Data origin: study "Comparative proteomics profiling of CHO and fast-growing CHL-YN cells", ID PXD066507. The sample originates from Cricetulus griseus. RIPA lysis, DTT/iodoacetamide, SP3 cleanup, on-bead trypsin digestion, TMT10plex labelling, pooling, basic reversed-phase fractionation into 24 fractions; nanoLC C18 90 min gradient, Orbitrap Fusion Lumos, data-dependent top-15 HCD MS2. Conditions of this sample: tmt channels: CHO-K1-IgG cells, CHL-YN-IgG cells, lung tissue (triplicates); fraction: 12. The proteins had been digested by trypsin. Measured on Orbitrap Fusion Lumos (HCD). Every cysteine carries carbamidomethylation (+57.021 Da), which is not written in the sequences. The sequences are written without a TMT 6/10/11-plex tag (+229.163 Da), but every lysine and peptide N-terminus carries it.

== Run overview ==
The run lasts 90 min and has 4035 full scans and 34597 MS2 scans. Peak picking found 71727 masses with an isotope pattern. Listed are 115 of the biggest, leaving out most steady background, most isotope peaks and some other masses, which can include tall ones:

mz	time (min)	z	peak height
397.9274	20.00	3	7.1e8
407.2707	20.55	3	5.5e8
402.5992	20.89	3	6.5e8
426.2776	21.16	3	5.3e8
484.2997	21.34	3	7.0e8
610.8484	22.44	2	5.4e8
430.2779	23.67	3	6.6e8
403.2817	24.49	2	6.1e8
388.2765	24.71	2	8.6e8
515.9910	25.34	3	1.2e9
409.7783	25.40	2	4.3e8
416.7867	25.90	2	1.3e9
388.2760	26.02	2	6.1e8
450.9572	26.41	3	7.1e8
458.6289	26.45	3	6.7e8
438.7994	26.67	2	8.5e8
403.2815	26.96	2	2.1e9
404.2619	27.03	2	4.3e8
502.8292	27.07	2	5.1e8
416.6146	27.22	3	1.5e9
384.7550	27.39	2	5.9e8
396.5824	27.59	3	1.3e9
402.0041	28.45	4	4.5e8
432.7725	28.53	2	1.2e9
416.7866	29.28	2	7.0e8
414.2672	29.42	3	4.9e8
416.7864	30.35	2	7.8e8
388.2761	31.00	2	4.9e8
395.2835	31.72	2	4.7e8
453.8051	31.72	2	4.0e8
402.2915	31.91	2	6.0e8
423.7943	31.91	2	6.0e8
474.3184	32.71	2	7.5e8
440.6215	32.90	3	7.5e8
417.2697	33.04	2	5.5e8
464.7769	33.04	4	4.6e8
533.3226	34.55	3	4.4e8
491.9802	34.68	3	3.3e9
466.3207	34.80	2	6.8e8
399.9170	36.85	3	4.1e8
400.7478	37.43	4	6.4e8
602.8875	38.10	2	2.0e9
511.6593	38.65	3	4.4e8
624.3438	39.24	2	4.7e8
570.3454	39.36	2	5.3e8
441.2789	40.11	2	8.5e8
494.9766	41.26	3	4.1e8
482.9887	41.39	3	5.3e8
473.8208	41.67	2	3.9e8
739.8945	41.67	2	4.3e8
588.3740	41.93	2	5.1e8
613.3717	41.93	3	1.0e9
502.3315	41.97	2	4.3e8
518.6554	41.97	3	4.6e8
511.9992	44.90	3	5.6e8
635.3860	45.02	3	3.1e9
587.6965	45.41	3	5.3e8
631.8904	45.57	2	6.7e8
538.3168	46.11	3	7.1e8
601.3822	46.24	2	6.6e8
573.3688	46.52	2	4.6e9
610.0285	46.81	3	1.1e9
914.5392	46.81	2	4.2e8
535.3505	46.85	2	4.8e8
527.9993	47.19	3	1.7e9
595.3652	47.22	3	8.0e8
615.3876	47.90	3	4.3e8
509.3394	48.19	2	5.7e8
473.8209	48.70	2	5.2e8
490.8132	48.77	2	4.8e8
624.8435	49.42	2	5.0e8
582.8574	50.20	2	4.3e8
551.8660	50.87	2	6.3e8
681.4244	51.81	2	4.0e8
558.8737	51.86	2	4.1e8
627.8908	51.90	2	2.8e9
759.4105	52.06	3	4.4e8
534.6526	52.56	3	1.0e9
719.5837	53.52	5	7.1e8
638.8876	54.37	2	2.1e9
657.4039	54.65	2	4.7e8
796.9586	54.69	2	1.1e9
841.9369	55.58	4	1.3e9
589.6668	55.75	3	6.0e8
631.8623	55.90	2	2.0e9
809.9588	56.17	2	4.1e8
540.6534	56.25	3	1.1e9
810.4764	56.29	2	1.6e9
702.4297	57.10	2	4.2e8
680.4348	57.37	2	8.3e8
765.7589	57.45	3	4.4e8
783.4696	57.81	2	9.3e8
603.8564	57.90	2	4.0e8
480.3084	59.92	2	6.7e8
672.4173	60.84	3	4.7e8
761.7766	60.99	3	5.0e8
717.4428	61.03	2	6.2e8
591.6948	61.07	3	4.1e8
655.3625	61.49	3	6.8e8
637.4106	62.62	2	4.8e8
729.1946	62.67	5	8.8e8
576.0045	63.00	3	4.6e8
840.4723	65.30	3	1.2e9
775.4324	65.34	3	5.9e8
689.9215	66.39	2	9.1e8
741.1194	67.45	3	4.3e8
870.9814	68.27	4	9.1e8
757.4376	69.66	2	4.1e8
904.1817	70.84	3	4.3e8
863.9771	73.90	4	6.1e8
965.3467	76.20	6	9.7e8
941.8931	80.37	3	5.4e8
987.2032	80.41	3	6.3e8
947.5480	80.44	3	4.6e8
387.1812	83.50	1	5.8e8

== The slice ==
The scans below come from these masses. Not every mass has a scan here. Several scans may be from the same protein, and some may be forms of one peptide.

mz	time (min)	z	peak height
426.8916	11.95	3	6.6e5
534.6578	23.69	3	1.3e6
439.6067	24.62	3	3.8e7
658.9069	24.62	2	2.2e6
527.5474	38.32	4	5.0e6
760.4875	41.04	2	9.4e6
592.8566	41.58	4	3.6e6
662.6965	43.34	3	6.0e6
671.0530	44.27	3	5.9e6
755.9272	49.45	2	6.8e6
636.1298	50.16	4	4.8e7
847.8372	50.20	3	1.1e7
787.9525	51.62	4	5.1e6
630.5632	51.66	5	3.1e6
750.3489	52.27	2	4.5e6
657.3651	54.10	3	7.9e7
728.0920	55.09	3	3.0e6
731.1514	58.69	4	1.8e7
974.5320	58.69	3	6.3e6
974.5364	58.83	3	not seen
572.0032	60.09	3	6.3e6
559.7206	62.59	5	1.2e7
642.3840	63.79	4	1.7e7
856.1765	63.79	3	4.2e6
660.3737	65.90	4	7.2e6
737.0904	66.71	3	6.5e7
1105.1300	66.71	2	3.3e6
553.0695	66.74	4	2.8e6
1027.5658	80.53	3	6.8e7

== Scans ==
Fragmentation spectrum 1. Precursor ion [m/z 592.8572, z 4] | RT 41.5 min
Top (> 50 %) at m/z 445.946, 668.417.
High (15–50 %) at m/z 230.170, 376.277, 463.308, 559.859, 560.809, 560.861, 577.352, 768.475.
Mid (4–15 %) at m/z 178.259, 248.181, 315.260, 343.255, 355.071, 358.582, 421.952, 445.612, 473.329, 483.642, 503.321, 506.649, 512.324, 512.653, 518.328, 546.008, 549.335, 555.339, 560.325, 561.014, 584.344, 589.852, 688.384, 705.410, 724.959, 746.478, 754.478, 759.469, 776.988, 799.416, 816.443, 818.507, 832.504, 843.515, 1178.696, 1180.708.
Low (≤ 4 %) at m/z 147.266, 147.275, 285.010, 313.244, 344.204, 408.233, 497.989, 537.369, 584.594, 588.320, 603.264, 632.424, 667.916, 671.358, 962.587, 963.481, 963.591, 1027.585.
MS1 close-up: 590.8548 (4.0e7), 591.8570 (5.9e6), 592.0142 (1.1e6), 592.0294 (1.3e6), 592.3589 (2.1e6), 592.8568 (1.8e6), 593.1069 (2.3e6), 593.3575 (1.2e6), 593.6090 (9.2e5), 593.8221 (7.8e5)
Assignment: KKEFDISQQNSK
Probability correct: 99%
Protein: Myosin-6 (LOC100770130, A0A9J7KBY1)
What each peak is:
mz,ion
376.277,y1
463.308,y2
577.352,y3
705.410,y4
537.369,b3^2
358.582,b3^3
668.417,b5^2
445.946,b5^3
724.959,b6^2
483.642,b6^3
768.475,b7^2
512.653,b7^3
832.504,b8^2
555.339,b8^3
560.325,y3-NH3
688.384,y4-NH3
344.204,y4-H2O^2
816.443,y5-NH3
408.233,y5-H2O^2
759.469,b7-H2O^2
230.170,whole tag

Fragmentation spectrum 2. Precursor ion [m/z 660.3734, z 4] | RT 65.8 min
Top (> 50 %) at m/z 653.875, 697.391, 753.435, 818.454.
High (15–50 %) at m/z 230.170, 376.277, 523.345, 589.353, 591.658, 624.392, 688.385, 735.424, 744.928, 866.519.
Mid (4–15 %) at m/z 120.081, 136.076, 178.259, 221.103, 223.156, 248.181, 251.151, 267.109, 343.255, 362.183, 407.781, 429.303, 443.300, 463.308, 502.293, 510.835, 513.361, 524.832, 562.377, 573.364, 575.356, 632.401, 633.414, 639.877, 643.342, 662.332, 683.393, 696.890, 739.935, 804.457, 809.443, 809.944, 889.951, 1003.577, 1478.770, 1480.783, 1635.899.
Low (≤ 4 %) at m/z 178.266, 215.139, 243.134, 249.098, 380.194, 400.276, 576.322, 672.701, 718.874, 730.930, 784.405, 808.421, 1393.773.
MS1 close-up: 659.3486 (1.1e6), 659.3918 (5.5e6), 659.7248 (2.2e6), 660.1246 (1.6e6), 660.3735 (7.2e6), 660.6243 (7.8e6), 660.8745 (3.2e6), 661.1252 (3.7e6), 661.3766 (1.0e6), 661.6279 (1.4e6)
Assignment: LKNAYEESLEHLETFK
Probability correct: 99%
Protein: Myosin-6 (LOC100770130, A0A9J7KBY1)
What each peak is:
mz,ion
376.277,y1
523.345,y2
624.392,y3
753.435,y4
866.519,y5
1003.577,y6
502.293,y6^2
343.255,b1
407.781,b3^2
443.300,b4^2
524.832,b5^2
589.353,b6^2
653.875,b7^2
1393.773,b8
697.391,b8^2
1635.899,b10
818.454,b10^2
591.658,b11^3
735.424,y4-H2O
688.385,b8-H2O^2
744.928,b9-H2O^2
809.443,b10-H2O^2
809.944,b10-NH3^2
215.139,int. LE-CO
223.156,int. HL-CO
243.134,int. LE
249.098,int. EH-H2O
251.151,int. HL
267.109,int. EH
362.183,int. LEH-H2O
380.194,int. LEH
120.081,Imm-F
136.076,Imm-Y
230.170,whole tag

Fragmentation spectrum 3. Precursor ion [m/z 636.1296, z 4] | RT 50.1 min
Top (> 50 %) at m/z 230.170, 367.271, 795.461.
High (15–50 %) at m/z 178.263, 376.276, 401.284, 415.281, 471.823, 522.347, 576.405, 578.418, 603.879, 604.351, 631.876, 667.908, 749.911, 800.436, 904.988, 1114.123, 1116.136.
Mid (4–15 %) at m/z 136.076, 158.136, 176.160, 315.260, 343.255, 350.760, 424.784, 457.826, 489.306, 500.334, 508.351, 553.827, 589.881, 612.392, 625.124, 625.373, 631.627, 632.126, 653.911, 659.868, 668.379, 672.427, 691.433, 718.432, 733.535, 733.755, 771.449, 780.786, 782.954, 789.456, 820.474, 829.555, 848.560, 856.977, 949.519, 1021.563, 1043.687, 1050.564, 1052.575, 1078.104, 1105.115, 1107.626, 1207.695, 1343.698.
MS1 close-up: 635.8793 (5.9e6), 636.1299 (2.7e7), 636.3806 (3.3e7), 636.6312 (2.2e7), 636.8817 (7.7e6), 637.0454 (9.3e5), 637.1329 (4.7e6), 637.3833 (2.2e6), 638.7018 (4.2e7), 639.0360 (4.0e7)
Assignment: IKELTYQTEEDKK
Probability correct: 99%
Protein: Myosin-6 (LOC100770130, A0A9J7KBY1)
What each peak is:
mz,ion
376.276,y1
733.535,y2
367.271,y2^2
848.560,y3
424.784,y3^2
489.306,y4^2
553.827,y5^2
1207.695,y6
604.351,y6^2
668.379,y7^2
749.911,y8^2
800.436,y9^2
856.977,y10^2
733.755,y12^3
343.255,b1
350.760,b2^2
829.555,b3
415.281,b3^2
471.823,b4^2
1043.687,b5
522.347,b5^2
603.879,b6^2
667.908,b7^2
718.432,b8^2
782.954,b9^2
904.988,b11^2
659.868,y7-NH3^2
315.260,a1
631.627,p-H2O^4
631.876,p-NH3^4
136.076,Imm-Y
230.170,whole tag
632.126,p-NH3^4 isotope

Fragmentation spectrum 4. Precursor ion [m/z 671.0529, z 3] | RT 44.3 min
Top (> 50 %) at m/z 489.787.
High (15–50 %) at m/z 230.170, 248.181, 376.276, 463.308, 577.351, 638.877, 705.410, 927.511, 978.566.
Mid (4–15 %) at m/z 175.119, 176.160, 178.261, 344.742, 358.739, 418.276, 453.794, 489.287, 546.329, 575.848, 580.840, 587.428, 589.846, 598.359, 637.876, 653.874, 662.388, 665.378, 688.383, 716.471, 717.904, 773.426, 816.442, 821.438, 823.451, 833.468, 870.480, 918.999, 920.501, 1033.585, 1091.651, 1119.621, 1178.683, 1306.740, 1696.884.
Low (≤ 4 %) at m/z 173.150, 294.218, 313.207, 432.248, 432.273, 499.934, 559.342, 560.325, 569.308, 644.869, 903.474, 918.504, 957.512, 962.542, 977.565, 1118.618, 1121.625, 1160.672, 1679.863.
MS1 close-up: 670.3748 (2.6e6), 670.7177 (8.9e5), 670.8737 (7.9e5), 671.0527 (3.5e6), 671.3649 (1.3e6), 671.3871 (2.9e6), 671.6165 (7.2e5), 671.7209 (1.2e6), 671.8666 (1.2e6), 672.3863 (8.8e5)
Compared with scan 1, this peptide measures about 357.26 Da lighter. Shared peaks include that scan's y1, y2, y3 and y4. Shifted by that mass, divided by the ion's charge: that scan's b3^2 to 358.739 (b2^2 here), b5^2 to 489.787 (b4^2 here), b6^2 to 546.329 (b5^2 here), b7^2 to 589.846 (b6^2 here), b8^2 to 653.874 (b7^2 here).
Assignment: KEFDISQQNSK
Probability correct: 99%
Protein: Myosin-6 (LOC100770130, A0A9J7KBY1)
What each peak is:
mz,ion
376.276,y1
463.308,y2
577.351,y3
705.410,y4
833.468,y5
920.501,y6
1033.585,y7
587.428,b1
294.218,b1^2
716.471,b2
358.739,b2^2
432.273,b3^2
978.566,b4
489.787,b4^2
1091.651,b5
546.329,b5^2
1178.683,b6
589.846,b6^2
1306.740,b7
653.874,b7^2
717.904,b8^2
559.342,y3-H2O
560.325,y3-NH3
688.383,y4-NH3
816.442,y5-NH3
903.474,y6-NH3
1160.672,b6-H2O
580.840,b6-H2O^2
644.869,b7-H2O^2
665.378,p-NH3^3
230.170,whole tag

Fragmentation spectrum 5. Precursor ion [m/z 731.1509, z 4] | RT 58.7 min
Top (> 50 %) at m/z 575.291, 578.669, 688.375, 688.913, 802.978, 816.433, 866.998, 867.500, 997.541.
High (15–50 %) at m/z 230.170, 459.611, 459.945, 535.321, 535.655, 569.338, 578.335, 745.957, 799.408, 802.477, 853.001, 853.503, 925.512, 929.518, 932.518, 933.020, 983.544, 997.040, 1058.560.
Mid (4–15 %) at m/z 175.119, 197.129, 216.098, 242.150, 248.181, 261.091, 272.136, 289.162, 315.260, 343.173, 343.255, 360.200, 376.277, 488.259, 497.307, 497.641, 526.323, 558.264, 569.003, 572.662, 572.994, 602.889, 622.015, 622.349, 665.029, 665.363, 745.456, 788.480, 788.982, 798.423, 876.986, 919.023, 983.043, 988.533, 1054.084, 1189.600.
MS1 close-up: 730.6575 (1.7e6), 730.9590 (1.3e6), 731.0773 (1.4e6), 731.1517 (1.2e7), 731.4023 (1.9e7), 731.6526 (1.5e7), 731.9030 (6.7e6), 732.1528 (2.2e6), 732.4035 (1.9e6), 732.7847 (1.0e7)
Assignment: KKMEGDLNEMEIQLSQANR
Probability correct: 99%
Protein: Myosin-6 (LOC100770130, A0A9J7KBY1)
What each peak is:
mz,ion
175.119,y1
289.162,y2
360.200,y3
488.259,y4
575.291,y5
688.375,y6
816.433,y7
929.518,y8
1058.560,y9
1189.600,y10
602.889,b4^2
688.913,b6^2
459.611,b6^3
745.456,b7^2
497.307,b7^3
802.477,b8^2
535.321,b8^3
866.998,b9^2
578.335,b9^3
932.518,b10^2
622.015,b10^3
997.040,b11^2
665.029,b11^3
272.136,y2-NH3
343.173,y3-NH3
558.264,y5-NH3
798.423,y7-H2O
799.408,y7-NH3
988.533,b11-NH3^2
216.098,int. SQ
242.150,int. IQ
261.091,int. ME
230.170,whole tag
459.945,b6^3 isotope
497.641,b7^3 isotope
535.655,b8^3 isotope
578.669,b9^3 isotope
622.349,b10^3 isotope
665.363,b11^3 isotope
745.957,b7^2 isotope
802.978,b8^2 isotope
867.500,b9^2 isotope
933.020,b10^2 isotope

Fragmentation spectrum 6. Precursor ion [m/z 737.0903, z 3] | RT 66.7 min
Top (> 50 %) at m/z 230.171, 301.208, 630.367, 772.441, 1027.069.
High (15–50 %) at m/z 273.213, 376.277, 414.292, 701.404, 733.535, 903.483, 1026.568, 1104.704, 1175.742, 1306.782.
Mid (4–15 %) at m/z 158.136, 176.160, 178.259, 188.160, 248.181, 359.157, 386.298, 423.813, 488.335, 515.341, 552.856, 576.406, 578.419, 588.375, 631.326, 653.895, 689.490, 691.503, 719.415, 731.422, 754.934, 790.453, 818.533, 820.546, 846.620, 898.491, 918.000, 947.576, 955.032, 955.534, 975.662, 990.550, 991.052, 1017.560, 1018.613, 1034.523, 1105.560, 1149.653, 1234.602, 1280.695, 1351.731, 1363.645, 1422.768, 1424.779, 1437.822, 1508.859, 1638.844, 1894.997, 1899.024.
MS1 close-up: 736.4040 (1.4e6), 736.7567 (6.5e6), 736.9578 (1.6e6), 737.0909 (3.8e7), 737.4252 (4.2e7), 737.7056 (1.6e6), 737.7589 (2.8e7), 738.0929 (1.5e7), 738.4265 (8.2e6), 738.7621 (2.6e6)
Assignment: AITDAAMMAEELKK
Probability correct: 99%
Protein: Myosin-6 (LOC100770130, A0A9J7KBY1)
What each peak is:
mz,ion
376.277,y1
733.535,y2
846.620,y3
423.813,y3^2
975.662,y4
488.335,y4^2
1104.704,y5
552.856,y5^2
1175.742,y6
588.375,y6^2
1306.782,y7
653.895,y7^2
1437.822,y8
719.415,y8^2
1508.859,y9
754.934,y9^2
790.453,y10^2
898.491,y12^2
955.032,y13^2
301.208,b1
414.292,b2
515.341,b3
630.367,b4
701.404,b5
772.441,b6
903.483,b7
1034.523,b8
1105.560,b9
1234.602,b10
1363.645,b11
273.213,a1
386.298,a2
731.422,p-NH3^3
359.157,int. TDAA
230.171,whole tag
955.534,y13^2 isotope

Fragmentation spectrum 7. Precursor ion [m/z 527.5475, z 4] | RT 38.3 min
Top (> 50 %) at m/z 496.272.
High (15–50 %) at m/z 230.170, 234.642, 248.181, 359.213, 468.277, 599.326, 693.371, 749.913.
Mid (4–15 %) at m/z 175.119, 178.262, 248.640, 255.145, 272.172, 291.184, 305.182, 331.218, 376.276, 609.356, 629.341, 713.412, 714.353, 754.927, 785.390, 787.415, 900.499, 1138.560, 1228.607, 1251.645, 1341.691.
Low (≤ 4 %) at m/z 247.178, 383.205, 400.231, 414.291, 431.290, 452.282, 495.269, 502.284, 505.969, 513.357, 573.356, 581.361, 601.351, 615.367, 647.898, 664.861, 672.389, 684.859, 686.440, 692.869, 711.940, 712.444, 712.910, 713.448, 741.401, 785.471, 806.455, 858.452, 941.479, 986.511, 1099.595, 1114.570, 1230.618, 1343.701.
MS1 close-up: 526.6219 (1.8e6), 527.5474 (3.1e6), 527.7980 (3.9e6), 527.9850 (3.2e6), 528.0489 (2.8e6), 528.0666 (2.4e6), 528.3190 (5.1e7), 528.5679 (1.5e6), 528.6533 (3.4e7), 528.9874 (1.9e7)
Assignment: no confident match

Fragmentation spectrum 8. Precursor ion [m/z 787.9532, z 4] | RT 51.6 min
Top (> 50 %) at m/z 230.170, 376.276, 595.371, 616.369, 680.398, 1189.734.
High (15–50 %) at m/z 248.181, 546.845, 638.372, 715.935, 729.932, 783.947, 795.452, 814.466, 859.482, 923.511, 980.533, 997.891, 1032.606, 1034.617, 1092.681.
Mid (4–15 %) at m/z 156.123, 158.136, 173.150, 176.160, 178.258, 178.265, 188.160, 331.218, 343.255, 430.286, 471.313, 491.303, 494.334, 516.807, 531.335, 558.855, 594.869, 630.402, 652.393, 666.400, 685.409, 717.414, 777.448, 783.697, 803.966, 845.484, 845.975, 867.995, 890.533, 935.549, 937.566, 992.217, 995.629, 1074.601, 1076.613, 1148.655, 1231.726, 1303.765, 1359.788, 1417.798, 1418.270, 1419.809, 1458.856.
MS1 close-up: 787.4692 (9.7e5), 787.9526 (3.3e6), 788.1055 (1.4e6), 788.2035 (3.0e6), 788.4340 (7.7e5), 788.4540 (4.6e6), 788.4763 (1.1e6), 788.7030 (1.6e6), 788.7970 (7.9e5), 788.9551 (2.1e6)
Assignment: TVTVKEDQVMQQNPPKFDK
Probability correct: 99%
Protein: Myosin-6 (LOC100770130, A0A9J7KBY1)
What each peak is:
mz,ion
376.276,y1
491.303,y2
638.372,y3
995.629,y4
1092.681,y5
546.845,y5^2
1189.734,y6
595.371,y6^2
652.393,y7^2
845.975,y10^2
331.218,b1
430.286,b2
531.335,b3
630.402,b4
494.334,b5^2
558.855,b6^2
1231.726,b7
616.369,b7^2
1359.788,b8
680.398,b8^2
1458.856,b9
729.932,b9^2
795.452,b10^2
859.482,b11^2
923.511,b12^2
980.533,b13^2
783.697,p-NH3^4
717.414,int. PKFD
814.466,int. PPKFD
230.170,whole tag
783.947,p-NH3^4 isotope

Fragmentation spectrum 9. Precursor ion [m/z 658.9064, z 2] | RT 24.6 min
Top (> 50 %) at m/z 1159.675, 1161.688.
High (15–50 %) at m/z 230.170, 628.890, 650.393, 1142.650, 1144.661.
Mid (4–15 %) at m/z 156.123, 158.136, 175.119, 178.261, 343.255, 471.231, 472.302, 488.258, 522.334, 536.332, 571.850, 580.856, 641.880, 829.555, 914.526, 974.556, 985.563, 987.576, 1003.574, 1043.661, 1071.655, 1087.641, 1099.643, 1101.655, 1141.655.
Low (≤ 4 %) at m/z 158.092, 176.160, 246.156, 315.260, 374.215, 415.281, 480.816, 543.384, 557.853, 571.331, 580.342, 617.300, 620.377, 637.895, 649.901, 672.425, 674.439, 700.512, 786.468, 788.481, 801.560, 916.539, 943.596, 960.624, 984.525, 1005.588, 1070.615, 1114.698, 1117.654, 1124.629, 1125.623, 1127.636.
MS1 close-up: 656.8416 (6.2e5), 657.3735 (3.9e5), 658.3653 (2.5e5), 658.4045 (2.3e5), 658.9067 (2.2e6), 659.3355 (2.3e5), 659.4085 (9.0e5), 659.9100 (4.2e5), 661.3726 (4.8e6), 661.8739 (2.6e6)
Assignment: LKENQAR
Probability correct: 99%
Protein: Myosin-6 (LOC100770130, A0A9J7KBY1)
What each peak is:
mz,ion
175.119,y1
246.156,y2
374.215,y3
488.258,y4
617.300,y5
974.556,y6
343.255,b1
700.512,b2
829.555,b3
943.596,b4
472.302,b4^2
1071.655,b5
536.332,b5^2
571.850,b6^2
158.092,y1-NH3
471.231,y4-NH3
315.260,a1
801.560,a3
1043.661,a5
649.901,p-H2O^2
650.393,p-NH3^2
230.170,whole tag

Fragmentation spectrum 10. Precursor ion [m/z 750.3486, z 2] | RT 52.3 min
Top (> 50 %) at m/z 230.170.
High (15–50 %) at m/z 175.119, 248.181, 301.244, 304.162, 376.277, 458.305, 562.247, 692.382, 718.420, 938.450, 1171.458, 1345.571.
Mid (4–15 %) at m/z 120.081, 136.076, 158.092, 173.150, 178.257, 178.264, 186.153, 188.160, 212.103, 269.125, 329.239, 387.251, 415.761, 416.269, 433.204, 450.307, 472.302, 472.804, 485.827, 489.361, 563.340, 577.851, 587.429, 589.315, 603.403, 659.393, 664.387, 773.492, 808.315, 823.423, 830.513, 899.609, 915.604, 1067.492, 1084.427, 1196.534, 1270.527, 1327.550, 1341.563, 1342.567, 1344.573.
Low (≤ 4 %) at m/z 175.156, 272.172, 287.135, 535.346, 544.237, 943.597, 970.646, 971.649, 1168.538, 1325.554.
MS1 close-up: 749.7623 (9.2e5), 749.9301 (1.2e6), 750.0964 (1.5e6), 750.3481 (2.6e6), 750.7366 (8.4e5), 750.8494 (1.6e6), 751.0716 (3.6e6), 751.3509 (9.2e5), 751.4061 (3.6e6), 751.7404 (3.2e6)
Assignment: VSFEMDEEER
Probability correct: 99%
Protein: MICOS complex subunit MIC25 isoform X3 (Chchd6, A0A9J7GHU2)
What each peak is:
mz,ion
175.119,y1
304.162,y2
433.204,y3
562.247,y4
808.315,y6
1084.427,y8
1171.458,y9
329.239,b1
416.269,b2
563.340,b3
692.382,b4
823.423,b5
938.450,b6
1067.492,b7
1196.534,b8
158.092,y1-NH3
287.135,y2-NH3
544.237,y4-H2O
301.244,a1
535.346,a3
664.387,a4
1168.538,a8
120.081,Imm-F
230.170,whole tag
Another precursor seems to contribute: KGEGLPNFDNNNIK/3 at m/z 749.76, with y1 376.277, y2 489.361, y3 603.403, b3 773.492, b4 830.513, b5 943.597

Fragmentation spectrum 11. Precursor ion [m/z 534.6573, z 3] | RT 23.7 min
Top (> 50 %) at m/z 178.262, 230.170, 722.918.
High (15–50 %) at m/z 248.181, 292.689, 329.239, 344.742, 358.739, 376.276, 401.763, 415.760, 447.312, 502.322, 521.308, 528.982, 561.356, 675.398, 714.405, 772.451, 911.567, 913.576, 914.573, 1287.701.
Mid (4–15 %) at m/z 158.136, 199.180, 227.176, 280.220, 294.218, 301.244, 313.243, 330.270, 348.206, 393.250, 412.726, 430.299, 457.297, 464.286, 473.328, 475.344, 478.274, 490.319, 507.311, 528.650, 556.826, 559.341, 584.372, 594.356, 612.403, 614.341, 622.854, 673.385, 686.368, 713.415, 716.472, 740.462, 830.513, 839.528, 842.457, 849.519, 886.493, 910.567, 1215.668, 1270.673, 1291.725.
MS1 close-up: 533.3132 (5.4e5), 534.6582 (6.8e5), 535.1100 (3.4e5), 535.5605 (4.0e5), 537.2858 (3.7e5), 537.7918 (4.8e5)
Assignment: KENPNANK
Probability correct: 99%
Protein: Myosin-6 (LOC100770130, A0A9J7KBY1)
What each peak is:
mz,ion
376.276,y1
490.319,y2
561.356,y3
675.398,y4
772.451,y5
886.493,y6
294.218,b1^2
716.472,b2
358.739,b2^2
830.513,b3
415.760,b3^2
464.286,b4^2
521.308,b5^2
556.826,b6^2
528.650,p-H2O^3
528.982,p-NH3^3
230.170,whole tag

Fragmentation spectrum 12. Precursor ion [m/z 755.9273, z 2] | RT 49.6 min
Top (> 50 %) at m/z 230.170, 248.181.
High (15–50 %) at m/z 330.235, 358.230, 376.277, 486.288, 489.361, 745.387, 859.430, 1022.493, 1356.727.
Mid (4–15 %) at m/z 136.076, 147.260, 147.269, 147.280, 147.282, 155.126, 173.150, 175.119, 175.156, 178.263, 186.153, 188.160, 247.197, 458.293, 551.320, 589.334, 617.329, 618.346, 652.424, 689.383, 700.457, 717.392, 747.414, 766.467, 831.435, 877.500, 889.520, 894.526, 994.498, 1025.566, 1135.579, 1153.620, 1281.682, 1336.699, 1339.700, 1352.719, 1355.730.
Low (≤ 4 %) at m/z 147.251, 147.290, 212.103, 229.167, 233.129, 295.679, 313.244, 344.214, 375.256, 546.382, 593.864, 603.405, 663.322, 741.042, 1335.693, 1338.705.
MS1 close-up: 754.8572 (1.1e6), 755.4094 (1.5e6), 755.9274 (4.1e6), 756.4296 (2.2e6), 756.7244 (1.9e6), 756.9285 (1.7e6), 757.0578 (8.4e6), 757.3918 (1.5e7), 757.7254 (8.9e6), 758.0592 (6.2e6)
Assignment: QQMQNYLK
Probability correct: 99%
Protein: Tetraspanin (Cd63, A0A3L7IIT8)
What each peak is:
mz,ion
376.277,y1
489.361,y2
652.424,y3
766.467,y4
894.526,y5
1025.566,y6
1153.620,y7
358.230,b1
486.288,b2
617.329,b3
745.387,b4
859.430,b5
1022.493,b6
1135.579,b7
877.500,y5-NH3
330.235,a1
458.293,a2
589.334,a3
717.392,a4
831.435,a5
994.498,a6
747.414,p-NH3^2
136.076,Imm-Y
230.170,whole tag

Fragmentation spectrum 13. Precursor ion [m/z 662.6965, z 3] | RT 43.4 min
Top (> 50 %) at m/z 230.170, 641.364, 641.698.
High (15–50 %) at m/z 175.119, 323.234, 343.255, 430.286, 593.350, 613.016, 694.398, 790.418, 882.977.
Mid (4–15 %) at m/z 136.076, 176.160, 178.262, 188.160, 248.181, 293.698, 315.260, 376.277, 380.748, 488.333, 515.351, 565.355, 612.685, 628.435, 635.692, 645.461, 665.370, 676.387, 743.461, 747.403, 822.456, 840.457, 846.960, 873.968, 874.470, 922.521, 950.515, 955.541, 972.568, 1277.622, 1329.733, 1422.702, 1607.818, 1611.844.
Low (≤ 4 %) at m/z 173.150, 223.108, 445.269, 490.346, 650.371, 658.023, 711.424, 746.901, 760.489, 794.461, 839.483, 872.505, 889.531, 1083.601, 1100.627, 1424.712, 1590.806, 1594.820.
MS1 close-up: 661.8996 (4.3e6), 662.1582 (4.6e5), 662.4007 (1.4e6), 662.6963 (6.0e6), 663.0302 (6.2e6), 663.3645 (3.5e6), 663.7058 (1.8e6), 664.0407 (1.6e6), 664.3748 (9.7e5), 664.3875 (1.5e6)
Assignment: LSYTQQM(+15.99)EDLKR
Probability correct: 99%
Protein: Myosin-6 (LOC100770130, A0A9J7KBY1)
What each peak is:
mz,ion
175.119,y1
645.461,y3
323.234,y3^2
760.489,y4
380.748,y4^2
889.531,y5
445.269,y5^2
343.255,b1
430.286,b2
593.350,b3
694.398,b4
822.456,b5
950.515,b6
515.351,y2-NH3
628.435,y3-NH3
743.461,y4-NH3
872.505,y5-NH3
972.568,y6-CH4SO
1100.627,y7-CH4SO
1329.733,y9-CH4SO
676.387,b4-H2O
1277.622,b9-CH4SO
315.260,a1
565.355,a3
794.461,a5
922.521,a6
641.364,p-CH4SO^3
136.076,Imm-Y
230.170,whole tag
641.698,p-CH4SO^3 isotope

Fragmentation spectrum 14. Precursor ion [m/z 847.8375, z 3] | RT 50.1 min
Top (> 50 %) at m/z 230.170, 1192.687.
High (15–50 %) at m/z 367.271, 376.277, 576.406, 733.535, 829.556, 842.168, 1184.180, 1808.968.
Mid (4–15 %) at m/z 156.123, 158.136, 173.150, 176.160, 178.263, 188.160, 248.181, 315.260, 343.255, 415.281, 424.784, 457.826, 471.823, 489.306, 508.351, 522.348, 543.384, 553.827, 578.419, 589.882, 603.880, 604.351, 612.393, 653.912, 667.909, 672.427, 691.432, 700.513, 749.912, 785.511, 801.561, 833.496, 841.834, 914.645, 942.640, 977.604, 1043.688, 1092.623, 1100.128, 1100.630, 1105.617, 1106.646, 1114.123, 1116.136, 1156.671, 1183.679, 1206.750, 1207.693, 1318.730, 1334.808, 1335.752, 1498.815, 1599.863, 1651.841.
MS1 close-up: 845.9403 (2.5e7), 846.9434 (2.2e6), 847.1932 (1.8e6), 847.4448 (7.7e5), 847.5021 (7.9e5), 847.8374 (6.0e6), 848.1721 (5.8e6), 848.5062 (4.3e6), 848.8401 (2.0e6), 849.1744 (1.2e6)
Same neutral mass as scan 3, in a different charge state and at about the same time. Shared peaks include scan 3's y2, y2^2, y3^2, y4^2, y5^2, y6, y6^2 and y8^2.
Assignment: IKELTYQTEEDKK
Probability correct: 99%
Protein: Myosin-6 (LOC100770130, A0A9J7KBY1)
What each peak is:
mz,ion
376.277,y1
733.535,y2
367.271,y2^2
424.784,y3^2
977.604,y4
489.306,y4^2
1106.646,y5
553.827,y5^2
1207.693,y6
604.351,y6^2
1335.752,y7
1498.815,y8
749.912,y8^2
1599.863,y9
1100.128,y12^2
343.255,b1
700.513,b2
829.556,b3
415.281,b3^2
942.640,b4
471.823,b4^2
1043.688,b5
522.348,b5^2
1206.750,b6
603.880,b6^2
1334.808,b7
667.909,b7^2
1808.968,b11
1318.730,y7-NH3
315.260,a1
801.561,a3
914.645,a4
841.834,p-H2O^3
842.168,p-NH3^3
230.170,whole tag
1100.630,y12^2 isotope

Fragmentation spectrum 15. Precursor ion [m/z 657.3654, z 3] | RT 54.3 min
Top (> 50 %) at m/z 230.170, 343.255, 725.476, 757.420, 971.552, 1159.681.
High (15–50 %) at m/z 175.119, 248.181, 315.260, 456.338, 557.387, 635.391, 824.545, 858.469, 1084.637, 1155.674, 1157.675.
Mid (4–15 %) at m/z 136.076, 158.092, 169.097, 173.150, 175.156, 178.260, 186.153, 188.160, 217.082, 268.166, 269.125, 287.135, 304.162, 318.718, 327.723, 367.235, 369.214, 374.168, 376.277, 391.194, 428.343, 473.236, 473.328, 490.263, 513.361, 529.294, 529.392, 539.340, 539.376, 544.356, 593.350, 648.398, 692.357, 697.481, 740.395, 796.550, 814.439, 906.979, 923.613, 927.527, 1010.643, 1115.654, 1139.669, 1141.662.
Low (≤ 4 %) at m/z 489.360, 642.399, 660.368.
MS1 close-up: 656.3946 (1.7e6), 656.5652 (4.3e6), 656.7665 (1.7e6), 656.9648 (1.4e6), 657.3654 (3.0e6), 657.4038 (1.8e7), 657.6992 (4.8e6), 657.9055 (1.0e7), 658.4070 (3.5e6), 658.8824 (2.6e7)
Relative to scan 13, this peptide measures about 15.99 Da lighter. Shared peaks include that scan's b1, b3 and y1.
Assignment: LSYTQQMEDLKR
Probability correct: 90%
Protein: Myosin-6 (LOC100770130, A0A9J7KBY1)
What each peak is:
mz,ion
175.119,y1
343.255,b1
593.350,b3
158.092,y1-NH3
315.260,a1
136.076,Imm-Y
230.170,whole tag
Another precursor seems to contribute: LITPAVVSER/2 at m/z 657.40, with y2 304.162, y3 391.194, b2 456.338, y4 490.263, b3 557.387, y6 660.368, b5 725.476, y7 757.420, b6 824.545, y8 858.469, b7 923.613, y9 971.552, b8 1010.643

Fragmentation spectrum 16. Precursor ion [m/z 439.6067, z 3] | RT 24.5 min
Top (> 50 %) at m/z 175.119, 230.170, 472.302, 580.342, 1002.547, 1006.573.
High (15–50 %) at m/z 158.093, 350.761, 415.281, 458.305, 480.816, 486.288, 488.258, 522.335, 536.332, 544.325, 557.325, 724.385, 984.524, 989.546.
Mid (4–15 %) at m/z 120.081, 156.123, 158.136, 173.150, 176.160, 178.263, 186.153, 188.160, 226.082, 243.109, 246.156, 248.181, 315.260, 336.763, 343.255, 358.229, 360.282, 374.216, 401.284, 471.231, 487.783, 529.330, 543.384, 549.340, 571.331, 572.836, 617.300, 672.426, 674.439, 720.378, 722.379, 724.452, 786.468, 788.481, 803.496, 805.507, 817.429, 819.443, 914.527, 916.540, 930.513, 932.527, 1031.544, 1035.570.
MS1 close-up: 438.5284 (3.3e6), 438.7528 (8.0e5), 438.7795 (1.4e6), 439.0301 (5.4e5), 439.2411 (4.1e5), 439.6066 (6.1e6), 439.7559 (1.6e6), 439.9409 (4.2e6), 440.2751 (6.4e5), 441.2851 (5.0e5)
The same neutral mass as scan 9, at another charge and at about the same time. The peaks in common include that scan's b1, b4^2, b5^2, y1, y2, y3, y4 and y5.
Assignment: LKENQAR
Probability correct: 99%
Protein: Myosin-6 (LOC100770130, A0A9J7KBY1)
What each peak is:
mz,ion
175.119,y1
246.156,y2
374.216,y3
488.258,y4
617.300,y5
487.783,y6^2
343.255,b1
350.761,b2^2
415.281,b3^2
472.302,b4^2
536.332,b5^2
158.093,y1-NH3
471.231,y4-NH3
315.260,a1
230.170,whole tag

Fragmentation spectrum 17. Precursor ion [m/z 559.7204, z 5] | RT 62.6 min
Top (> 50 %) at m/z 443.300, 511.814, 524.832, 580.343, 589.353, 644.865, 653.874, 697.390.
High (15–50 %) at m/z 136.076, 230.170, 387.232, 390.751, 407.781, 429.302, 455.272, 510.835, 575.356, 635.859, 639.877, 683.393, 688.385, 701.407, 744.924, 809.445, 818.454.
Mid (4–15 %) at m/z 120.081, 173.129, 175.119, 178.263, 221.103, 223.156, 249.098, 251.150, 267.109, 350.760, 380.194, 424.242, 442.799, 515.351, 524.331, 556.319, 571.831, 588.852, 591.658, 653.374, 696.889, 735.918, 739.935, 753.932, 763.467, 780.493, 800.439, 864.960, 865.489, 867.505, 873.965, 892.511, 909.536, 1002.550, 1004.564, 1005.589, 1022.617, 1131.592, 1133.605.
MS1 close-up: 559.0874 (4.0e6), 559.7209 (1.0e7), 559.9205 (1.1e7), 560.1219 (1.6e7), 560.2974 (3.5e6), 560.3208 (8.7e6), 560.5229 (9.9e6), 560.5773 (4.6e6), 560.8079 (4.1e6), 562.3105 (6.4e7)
Compared with scan 2, this peptide measures about 156.10 Da heavier. The peaks in common include scan 2's b3^2, b4^2, b5^2, b6^2, b7^2, b8^2, b10^2 and b11^3. Shifted by that mass, divided by the ion's charge: that scan's y3 to 780.493 (y4 here), y4 to 909.536 (y5 here), y5 to 1022.617 (y6 here), y6^2 to 580.343 (y7^2 here).
Assignment: LKNAYEESLEHLETFKR
Probability correct: 99%
Protein: Myosin-6 (LOC100770130, A0A9J7KBY1)
What each peak is:
mz,ion
175.119,y1
780.493,y4
390.751,y4^2
909.536,y5
455.272,y5^2
1022.617,y6
511.814,y6^2
580.343,y7^2
387.232,y7^3
644.865,y8^2
701.407,y9^2
744.924,y10^2
809.445,y11^2
873.965,y12^2
350.760,b2^2
407.781,b3^2
443.300,b4^2
524.832,b5^2
589.353,b6^2
653.874,b7^2
697.390,b8^2
753.932,b9^2
818.454,b10^2
591.658,b11^3
515.351,y2-NH3
763.467,y4-NH3
892.511,y5-NH3
1005.589,y6-NH3
571.831,y7-NH3^2
635.859,y8-H2O^2
735.918,y10-H2O^2
800.439,y11-H2O^2
864.960,y12-H2O^2
688.385,b8-H2O^2
556.319,p-NH3^5
223.156,int. HL-CO
249.098,int. EH-H2O
251.150,int. HL
267.109,int. EH
380.194,int. LEH
120.081,Imm-F
136.076,Imm-Y
230.170,whole tag

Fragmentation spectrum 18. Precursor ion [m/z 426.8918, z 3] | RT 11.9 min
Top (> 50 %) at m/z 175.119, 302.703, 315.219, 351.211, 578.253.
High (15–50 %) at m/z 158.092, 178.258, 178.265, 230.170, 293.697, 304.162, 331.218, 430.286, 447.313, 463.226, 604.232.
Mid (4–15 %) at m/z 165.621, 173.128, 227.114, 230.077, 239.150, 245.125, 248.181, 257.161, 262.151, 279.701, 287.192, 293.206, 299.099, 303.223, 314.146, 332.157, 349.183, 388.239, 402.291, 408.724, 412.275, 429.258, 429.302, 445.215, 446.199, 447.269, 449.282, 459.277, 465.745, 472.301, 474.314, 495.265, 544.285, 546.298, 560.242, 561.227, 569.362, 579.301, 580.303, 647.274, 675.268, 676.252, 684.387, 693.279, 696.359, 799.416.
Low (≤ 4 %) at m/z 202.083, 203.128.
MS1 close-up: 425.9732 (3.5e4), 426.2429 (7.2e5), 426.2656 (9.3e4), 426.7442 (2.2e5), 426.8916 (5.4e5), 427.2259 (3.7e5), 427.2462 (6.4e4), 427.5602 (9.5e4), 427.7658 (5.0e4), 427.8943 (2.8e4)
Assignment: TVRN(+0.98)DNSSR
Probability correct: 99%
Protein: Myosin-6 (LOC100770130, A0A9J7KBY1)
What each peak is:
mz,ion
175.119,y1
262.151,y2
349.183,y3
463.226,y4
578.253,y5
693.279,y6
331.218,b1
430.286,b2
293.697,b3^2
351.211,b4^2
408.724,b5^2
465.745,b6^2
158.092,y1-NH3
245.125,y2-NH3
332.157,y3-NH3
445.215,y4-H2O
446.199,y4-NH3
560.242,y5-H2O
561.227,y5-NH3
675.268,y6-H2O
676.252,y6-NH3
412.275,b2-H2O
569.362,b3-NH3
684.387,b4-NH3
799.416,b5-NH3
303.223,a1
402.291,a2
202.083,int. NS
230.077,int. DN
230.170,whole tag

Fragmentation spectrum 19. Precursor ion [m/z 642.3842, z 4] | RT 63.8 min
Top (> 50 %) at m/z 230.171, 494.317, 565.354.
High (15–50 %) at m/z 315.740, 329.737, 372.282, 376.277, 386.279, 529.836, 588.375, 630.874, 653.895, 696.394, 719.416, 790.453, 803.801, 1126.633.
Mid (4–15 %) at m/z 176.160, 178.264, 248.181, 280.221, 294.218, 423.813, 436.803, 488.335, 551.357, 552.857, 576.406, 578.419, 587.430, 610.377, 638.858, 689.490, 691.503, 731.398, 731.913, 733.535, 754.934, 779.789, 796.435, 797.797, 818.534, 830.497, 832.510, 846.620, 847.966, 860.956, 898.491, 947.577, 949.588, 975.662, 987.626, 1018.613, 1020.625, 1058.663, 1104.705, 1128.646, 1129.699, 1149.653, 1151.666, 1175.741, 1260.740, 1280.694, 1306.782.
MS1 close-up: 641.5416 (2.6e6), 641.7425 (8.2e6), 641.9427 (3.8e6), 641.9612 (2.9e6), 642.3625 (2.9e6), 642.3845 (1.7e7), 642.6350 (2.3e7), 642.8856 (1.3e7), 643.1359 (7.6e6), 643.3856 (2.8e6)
Against scan 6, the neutral mass is about 357.26 Da heavier. Shared peaks include that scan's y6, y6^2, y7, y7^2, y8^2, y9^2, y10^2 and y12^2. Shifted by that mass: that scan's b4 to 987.626 (b5 here), b5 to 1058.663 (b6 here), b6 to 1129.699 (b7 here), b7 to 1260.740 (b8 here).
Assignment: KAITDAAMMAEELKK
Probability correct: 99%
Protein: Myosin-6 (LOC100770130, A0A9J7KBY1)
What each peak is:
mz,ion
376.277,y1
733.535,y2
846.620,y3
423.813,y3^2
975.662,y4
488.335,y4^2
1104.705,y5
552.857,y5^2
1175.741,y6
588.375,y6^2
1306.782,y7
653.895,y7^2
719.416,y8^2
754.934,y9^2
790.453,y10^2
847.966,y11^2
898.491,y12^2
587.430,b1
294.218,b1^2
329.737,b2^2
386.279,b3^2
436.803,b4^2
987.626,b5
494.317,b5^2
1058.663,b6
529.836,b6^2
1129.699,b7
565.354,b7^2
1260.740,b8
630.874,b8^2
696.394,b9^2
731.913,b10^2
796.435,b11^2
860.956,b12^2
230.171,whole tag

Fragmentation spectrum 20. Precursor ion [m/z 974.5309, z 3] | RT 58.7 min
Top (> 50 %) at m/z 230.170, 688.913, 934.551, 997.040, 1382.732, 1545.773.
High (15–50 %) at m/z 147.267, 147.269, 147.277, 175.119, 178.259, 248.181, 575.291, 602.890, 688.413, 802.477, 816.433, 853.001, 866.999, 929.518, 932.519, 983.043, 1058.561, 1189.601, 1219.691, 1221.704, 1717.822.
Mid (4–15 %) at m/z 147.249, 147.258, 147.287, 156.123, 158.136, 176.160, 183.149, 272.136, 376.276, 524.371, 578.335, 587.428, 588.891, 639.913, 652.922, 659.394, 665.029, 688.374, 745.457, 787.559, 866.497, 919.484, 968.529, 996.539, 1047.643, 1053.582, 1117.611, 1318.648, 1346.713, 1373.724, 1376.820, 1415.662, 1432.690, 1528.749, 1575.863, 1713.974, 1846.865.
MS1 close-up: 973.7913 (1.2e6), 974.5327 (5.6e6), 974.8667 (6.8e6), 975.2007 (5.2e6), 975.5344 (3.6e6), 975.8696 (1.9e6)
Same neutral mass as scan 5, in a different charge state and at about the same time. The peaks in common include scan 5's b11^2, y1, y5, y6, y7, y8, y9 and y10.
Assignment: KKMEGDLNEMEIQLSQANR
Probability correct: 99%
Protein: Myosin-6 (LOC100770130, A0A9J7KBY1)
What each peak is:
mz,ion
175.119,y1
575.291,y5
688.374,y6
816.433,y7
929.518,y8
1058.561,y9
1189.601,y10
1318.648,y11
1432.690,y12
1545.773,y13
1717.822,y15
1846.865,y16
587.428,b1
602.890,b4^2
1376.820,b6
688.913,b6^2
745.457,b7^2
802.477,b8^2
866.999,b9^2
932.519,b10^2
997.040,b11^2
1053.582,b12^2
1117.611,b13^2
272.136,y2-NH3
1415.662,y12-NH3
1528.749,y13-NH3
968.529,p-H2O^3
230.170,whole tag

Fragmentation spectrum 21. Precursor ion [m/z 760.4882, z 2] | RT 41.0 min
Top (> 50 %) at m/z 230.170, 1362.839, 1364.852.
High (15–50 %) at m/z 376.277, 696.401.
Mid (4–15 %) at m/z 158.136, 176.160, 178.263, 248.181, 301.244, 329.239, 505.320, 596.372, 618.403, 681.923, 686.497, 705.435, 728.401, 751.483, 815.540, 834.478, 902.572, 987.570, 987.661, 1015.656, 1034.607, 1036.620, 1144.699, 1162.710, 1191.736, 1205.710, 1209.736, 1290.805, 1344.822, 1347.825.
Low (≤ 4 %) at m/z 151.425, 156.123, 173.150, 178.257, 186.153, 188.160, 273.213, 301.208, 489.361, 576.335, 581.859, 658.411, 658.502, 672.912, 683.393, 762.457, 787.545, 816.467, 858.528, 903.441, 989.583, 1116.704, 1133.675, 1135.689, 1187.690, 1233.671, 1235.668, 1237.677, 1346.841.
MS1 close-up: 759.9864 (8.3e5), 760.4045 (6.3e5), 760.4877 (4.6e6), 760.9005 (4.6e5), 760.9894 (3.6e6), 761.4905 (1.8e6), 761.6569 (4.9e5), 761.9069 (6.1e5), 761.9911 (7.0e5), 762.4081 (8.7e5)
Assignment: VKESLEK
Probability correct: 99%
Protein: Myosin-6 (LOC100770130, A0A9J7KBY1)
What each peak is:
mz,ion
376.277,y1
505.320,y2
618.403,y3
705.435,y4
834.478,y5
1191.736,y6
596.372,y6^2
329.239,b1
686.497,b2
815.540,b3
902.572,b4
1015.656,b5
1144.699,b6
816.467,y5-H2O
301.244,a1
658.502,a2
787.545,a3
987.661,a5
1116.704,a6
751.483,p-H2O^2
230.170,whole tag

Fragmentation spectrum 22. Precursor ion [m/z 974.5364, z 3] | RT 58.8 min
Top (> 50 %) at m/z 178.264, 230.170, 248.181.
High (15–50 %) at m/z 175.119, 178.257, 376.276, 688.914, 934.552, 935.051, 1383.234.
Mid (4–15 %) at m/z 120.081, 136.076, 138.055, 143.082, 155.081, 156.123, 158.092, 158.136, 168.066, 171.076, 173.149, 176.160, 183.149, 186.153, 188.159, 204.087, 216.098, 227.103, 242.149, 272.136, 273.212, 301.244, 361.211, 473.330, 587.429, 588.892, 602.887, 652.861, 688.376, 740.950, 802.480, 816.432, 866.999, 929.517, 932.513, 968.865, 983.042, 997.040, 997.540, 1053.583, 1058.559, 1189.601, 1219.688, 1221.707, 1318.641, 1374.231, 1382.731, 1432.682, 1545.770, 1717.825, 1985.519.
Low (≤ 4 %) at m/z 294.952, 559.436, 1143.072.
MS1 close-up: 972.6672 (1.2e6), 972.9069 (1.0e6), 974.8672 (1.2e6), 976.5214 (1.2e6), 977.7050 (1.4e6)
Same neutral mass as scan 5, at another charge and at about the same time. Recurring here: that scan's b10^2, b11^2, y1, y6, y7, y8, y9 and y10.
Assignment: KKMEGDLNEMEIQLSQANR
Probability correct: 99%
Protein: Myosin-6 (LOC100770130, A0A9J7KBY1)
What each peak is:
mz,ion
175.119,y1
688.376,y6
816.432,y7
929.517,y8
1058.559,y9
1189.601,y10
1318.641,y11
1432.682,y12
1545.770,y13
1717.825,y15
587.429,b1
602.887,b4^2
688.914,b6^2
802.480,b8^2
866.999,b9^2
932.513,b10^2
997.040,b11^2
1053.583,b12^2
1374.231,b18^2
158.092,y1-NH3
272.136,y2-NH3
559.436,a1
968.865,p-NH3^3
230.170,whole tag
997.540,b11^2 isotope

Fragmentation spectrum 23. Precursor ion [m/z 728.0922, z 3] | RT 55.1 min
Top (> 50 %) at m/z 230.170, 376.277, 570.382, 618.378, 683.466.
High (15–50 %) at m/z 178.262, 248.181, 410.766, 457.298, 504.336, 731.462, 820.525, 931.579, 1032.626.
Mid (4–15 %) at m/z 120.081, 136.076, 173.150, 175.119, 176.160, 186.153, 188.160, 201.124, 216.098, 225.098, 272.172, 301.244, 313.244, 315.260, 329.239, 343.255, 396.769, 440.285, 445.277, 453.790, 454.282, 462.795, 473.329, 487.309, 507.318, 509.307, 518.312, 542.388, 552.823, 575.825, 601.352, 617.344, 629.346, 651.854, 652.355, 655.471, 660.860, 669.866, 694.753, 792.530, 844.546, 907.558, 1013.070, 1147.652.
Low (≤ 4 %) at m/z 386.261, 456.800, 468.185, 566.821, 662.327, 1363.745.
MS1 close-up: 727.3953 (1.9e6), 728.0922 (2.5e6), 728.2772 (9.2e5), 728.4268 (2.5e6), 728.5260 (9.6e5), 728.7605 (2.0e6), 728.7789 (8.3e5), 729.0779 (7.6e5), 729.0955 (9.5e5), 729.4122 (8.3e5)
Assignment: VQLLHSQN(+0.98)TSLINQK
Probability correct: 99%
Protein: Myosin-6 (LOC100770130, A0A9J7KBY1)
What each peak is:
mz,ion
376.277,y1
504.336,y2
618.378,y3
731.462,y4
844.546,y5
931.579,y6
1032.626,y7
1147.652,y8
329.239,b1
457.298,b2
570.382,b3
683.466,b4
820.525,b5
410.766,b5^2
907.558,b6
454.282,b6^2
518.312,b7^2
575.825,b8^2
669.866,b10^2
487.309,y2-NH3
601.352,y3-NH3
445.277,b6-H2O^2
509.307,b7-H2O^2
566.821,b8-H2O^2
617.344,b9-H2O^2
660.860,b10-H2O^2
301.244,a1
542.388,a3
655.471,a4
792.530,a5
201.124,int. SL
216.098,int. SQ
225.098,int. HS
468.185,int. HSQN(+0.98)
230.170,whole tag

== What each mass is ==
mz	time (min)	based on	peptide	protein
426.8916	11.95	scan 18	TVRN(+0.98)DNSSR	Myosin-6 (A0A9J7KBY1)
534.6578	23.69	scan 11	KENPNANK	Myosin-6 (A0A9J7KBY1)
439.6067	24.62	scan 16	LKENQAR	Myosin-6 (A0A9J7KBY1)
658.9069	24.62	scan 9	LKENQAR	Myosin-6 (A0A9J7KBY1)
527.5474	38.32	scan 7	unknown	-
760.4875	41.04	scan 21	VKESLEK	Myosin-6 (A0A9J7KBY1)
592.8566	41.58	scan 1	KKEFDISQQNSK	Myosin-6 (A0A9J7KBY1)
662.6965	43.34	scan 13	LSYTQQM(+15.99)EDLKR	Myosin-6 (A0A9J7KBY1)
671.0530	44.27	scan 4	KEFDISQQNSK	Myosin-6 (A0A9J7KBY1)
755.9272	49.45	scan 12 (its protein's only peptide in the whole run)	QQMQNYLK	Cd63 (rests on one peptide)
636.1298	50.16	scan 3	IKELTYQTEEDKK	Myosin-6 (A0A9J7KBY1)
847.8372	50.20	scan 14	IKELTYQTEEDKK	Myosin-6 (A0A9J7KBY1)
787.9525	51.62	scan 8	TVTVKEDQVMQQNPPKFDK	Myosin-6 (A0A9J7KBY1)
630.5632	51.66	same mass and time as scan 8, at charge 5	TVTVKEDQVMQQNPPKFDK	Myosin-6 (A0A9J7KBY1)
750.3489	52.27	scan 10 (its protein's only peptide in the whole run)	VSFEMDEEER	Chchd6 (rests on one peptide)
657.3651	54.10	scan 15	LSYTQQMEDLKR	Myosin-6 (A0A9J7KBY1)
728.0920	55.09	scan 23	VQLLHSQN(+0.98)TSLINQK	Myosin-6 (A0A9J7KBY1)
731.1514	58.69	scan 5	KKMEGDLNEMEIQLSQANR	Myosin-6 (A0A9J7KBY1)
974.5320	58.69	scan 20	KKMEGDLNEMEIQLSQANR	Myosin-6 (A0A9J7KBY1)
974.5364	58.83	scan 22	KKMEGDLNEMEIQLSQANR	Myosin-6 (A0A9J7KBY1)
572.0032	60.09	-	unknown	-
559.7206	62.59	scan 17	LKNAYEESLEHLETFKR	Myosin-6 (A0A9J7KBY1)
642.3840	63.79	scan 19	KAITDAAMMAEELKK	Myosin-6 (A0A9J7KBY1)
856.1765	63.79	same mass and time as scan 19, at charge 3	KAITDAAMMAEELKK	Myosin-6 (A0A9J7KBY1)
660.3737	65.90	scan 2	LKNAYEESLEHLETFK	Myosin-6 (A0A9J7KBY1)
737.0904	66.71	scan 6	AITDAAMMAEELKK	Myosin-6 (A0A9J7KBY1)
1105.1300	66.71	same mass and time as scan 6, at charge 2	AITDAAMMAEELKK	Myosin-6 (A0A9J7KBY1)
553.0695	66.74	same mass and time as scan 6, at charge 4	AITDAAMMAEELKK	Myosin-6 (A0A9J7KBY1)
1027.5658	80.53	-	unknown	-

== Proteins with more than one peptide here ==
- Scans 1, 2, 3, 4, 5, 6, 8, 9, 11, 13, 14, 15, 16, 17, 18, 19, 20, 21, 22 and 23: 15 peptides of Myosin-6 (LOC100770130, A0A9J7KBY1). These scans cover residues 68-86, 206-213, 235-243, 860-866, 1083-1094, 1109-1115, 1307-1318, 1485-1501, 1617-1635, 1714-1728, 1758-1772 and 1848-1860 of its 1937 residues.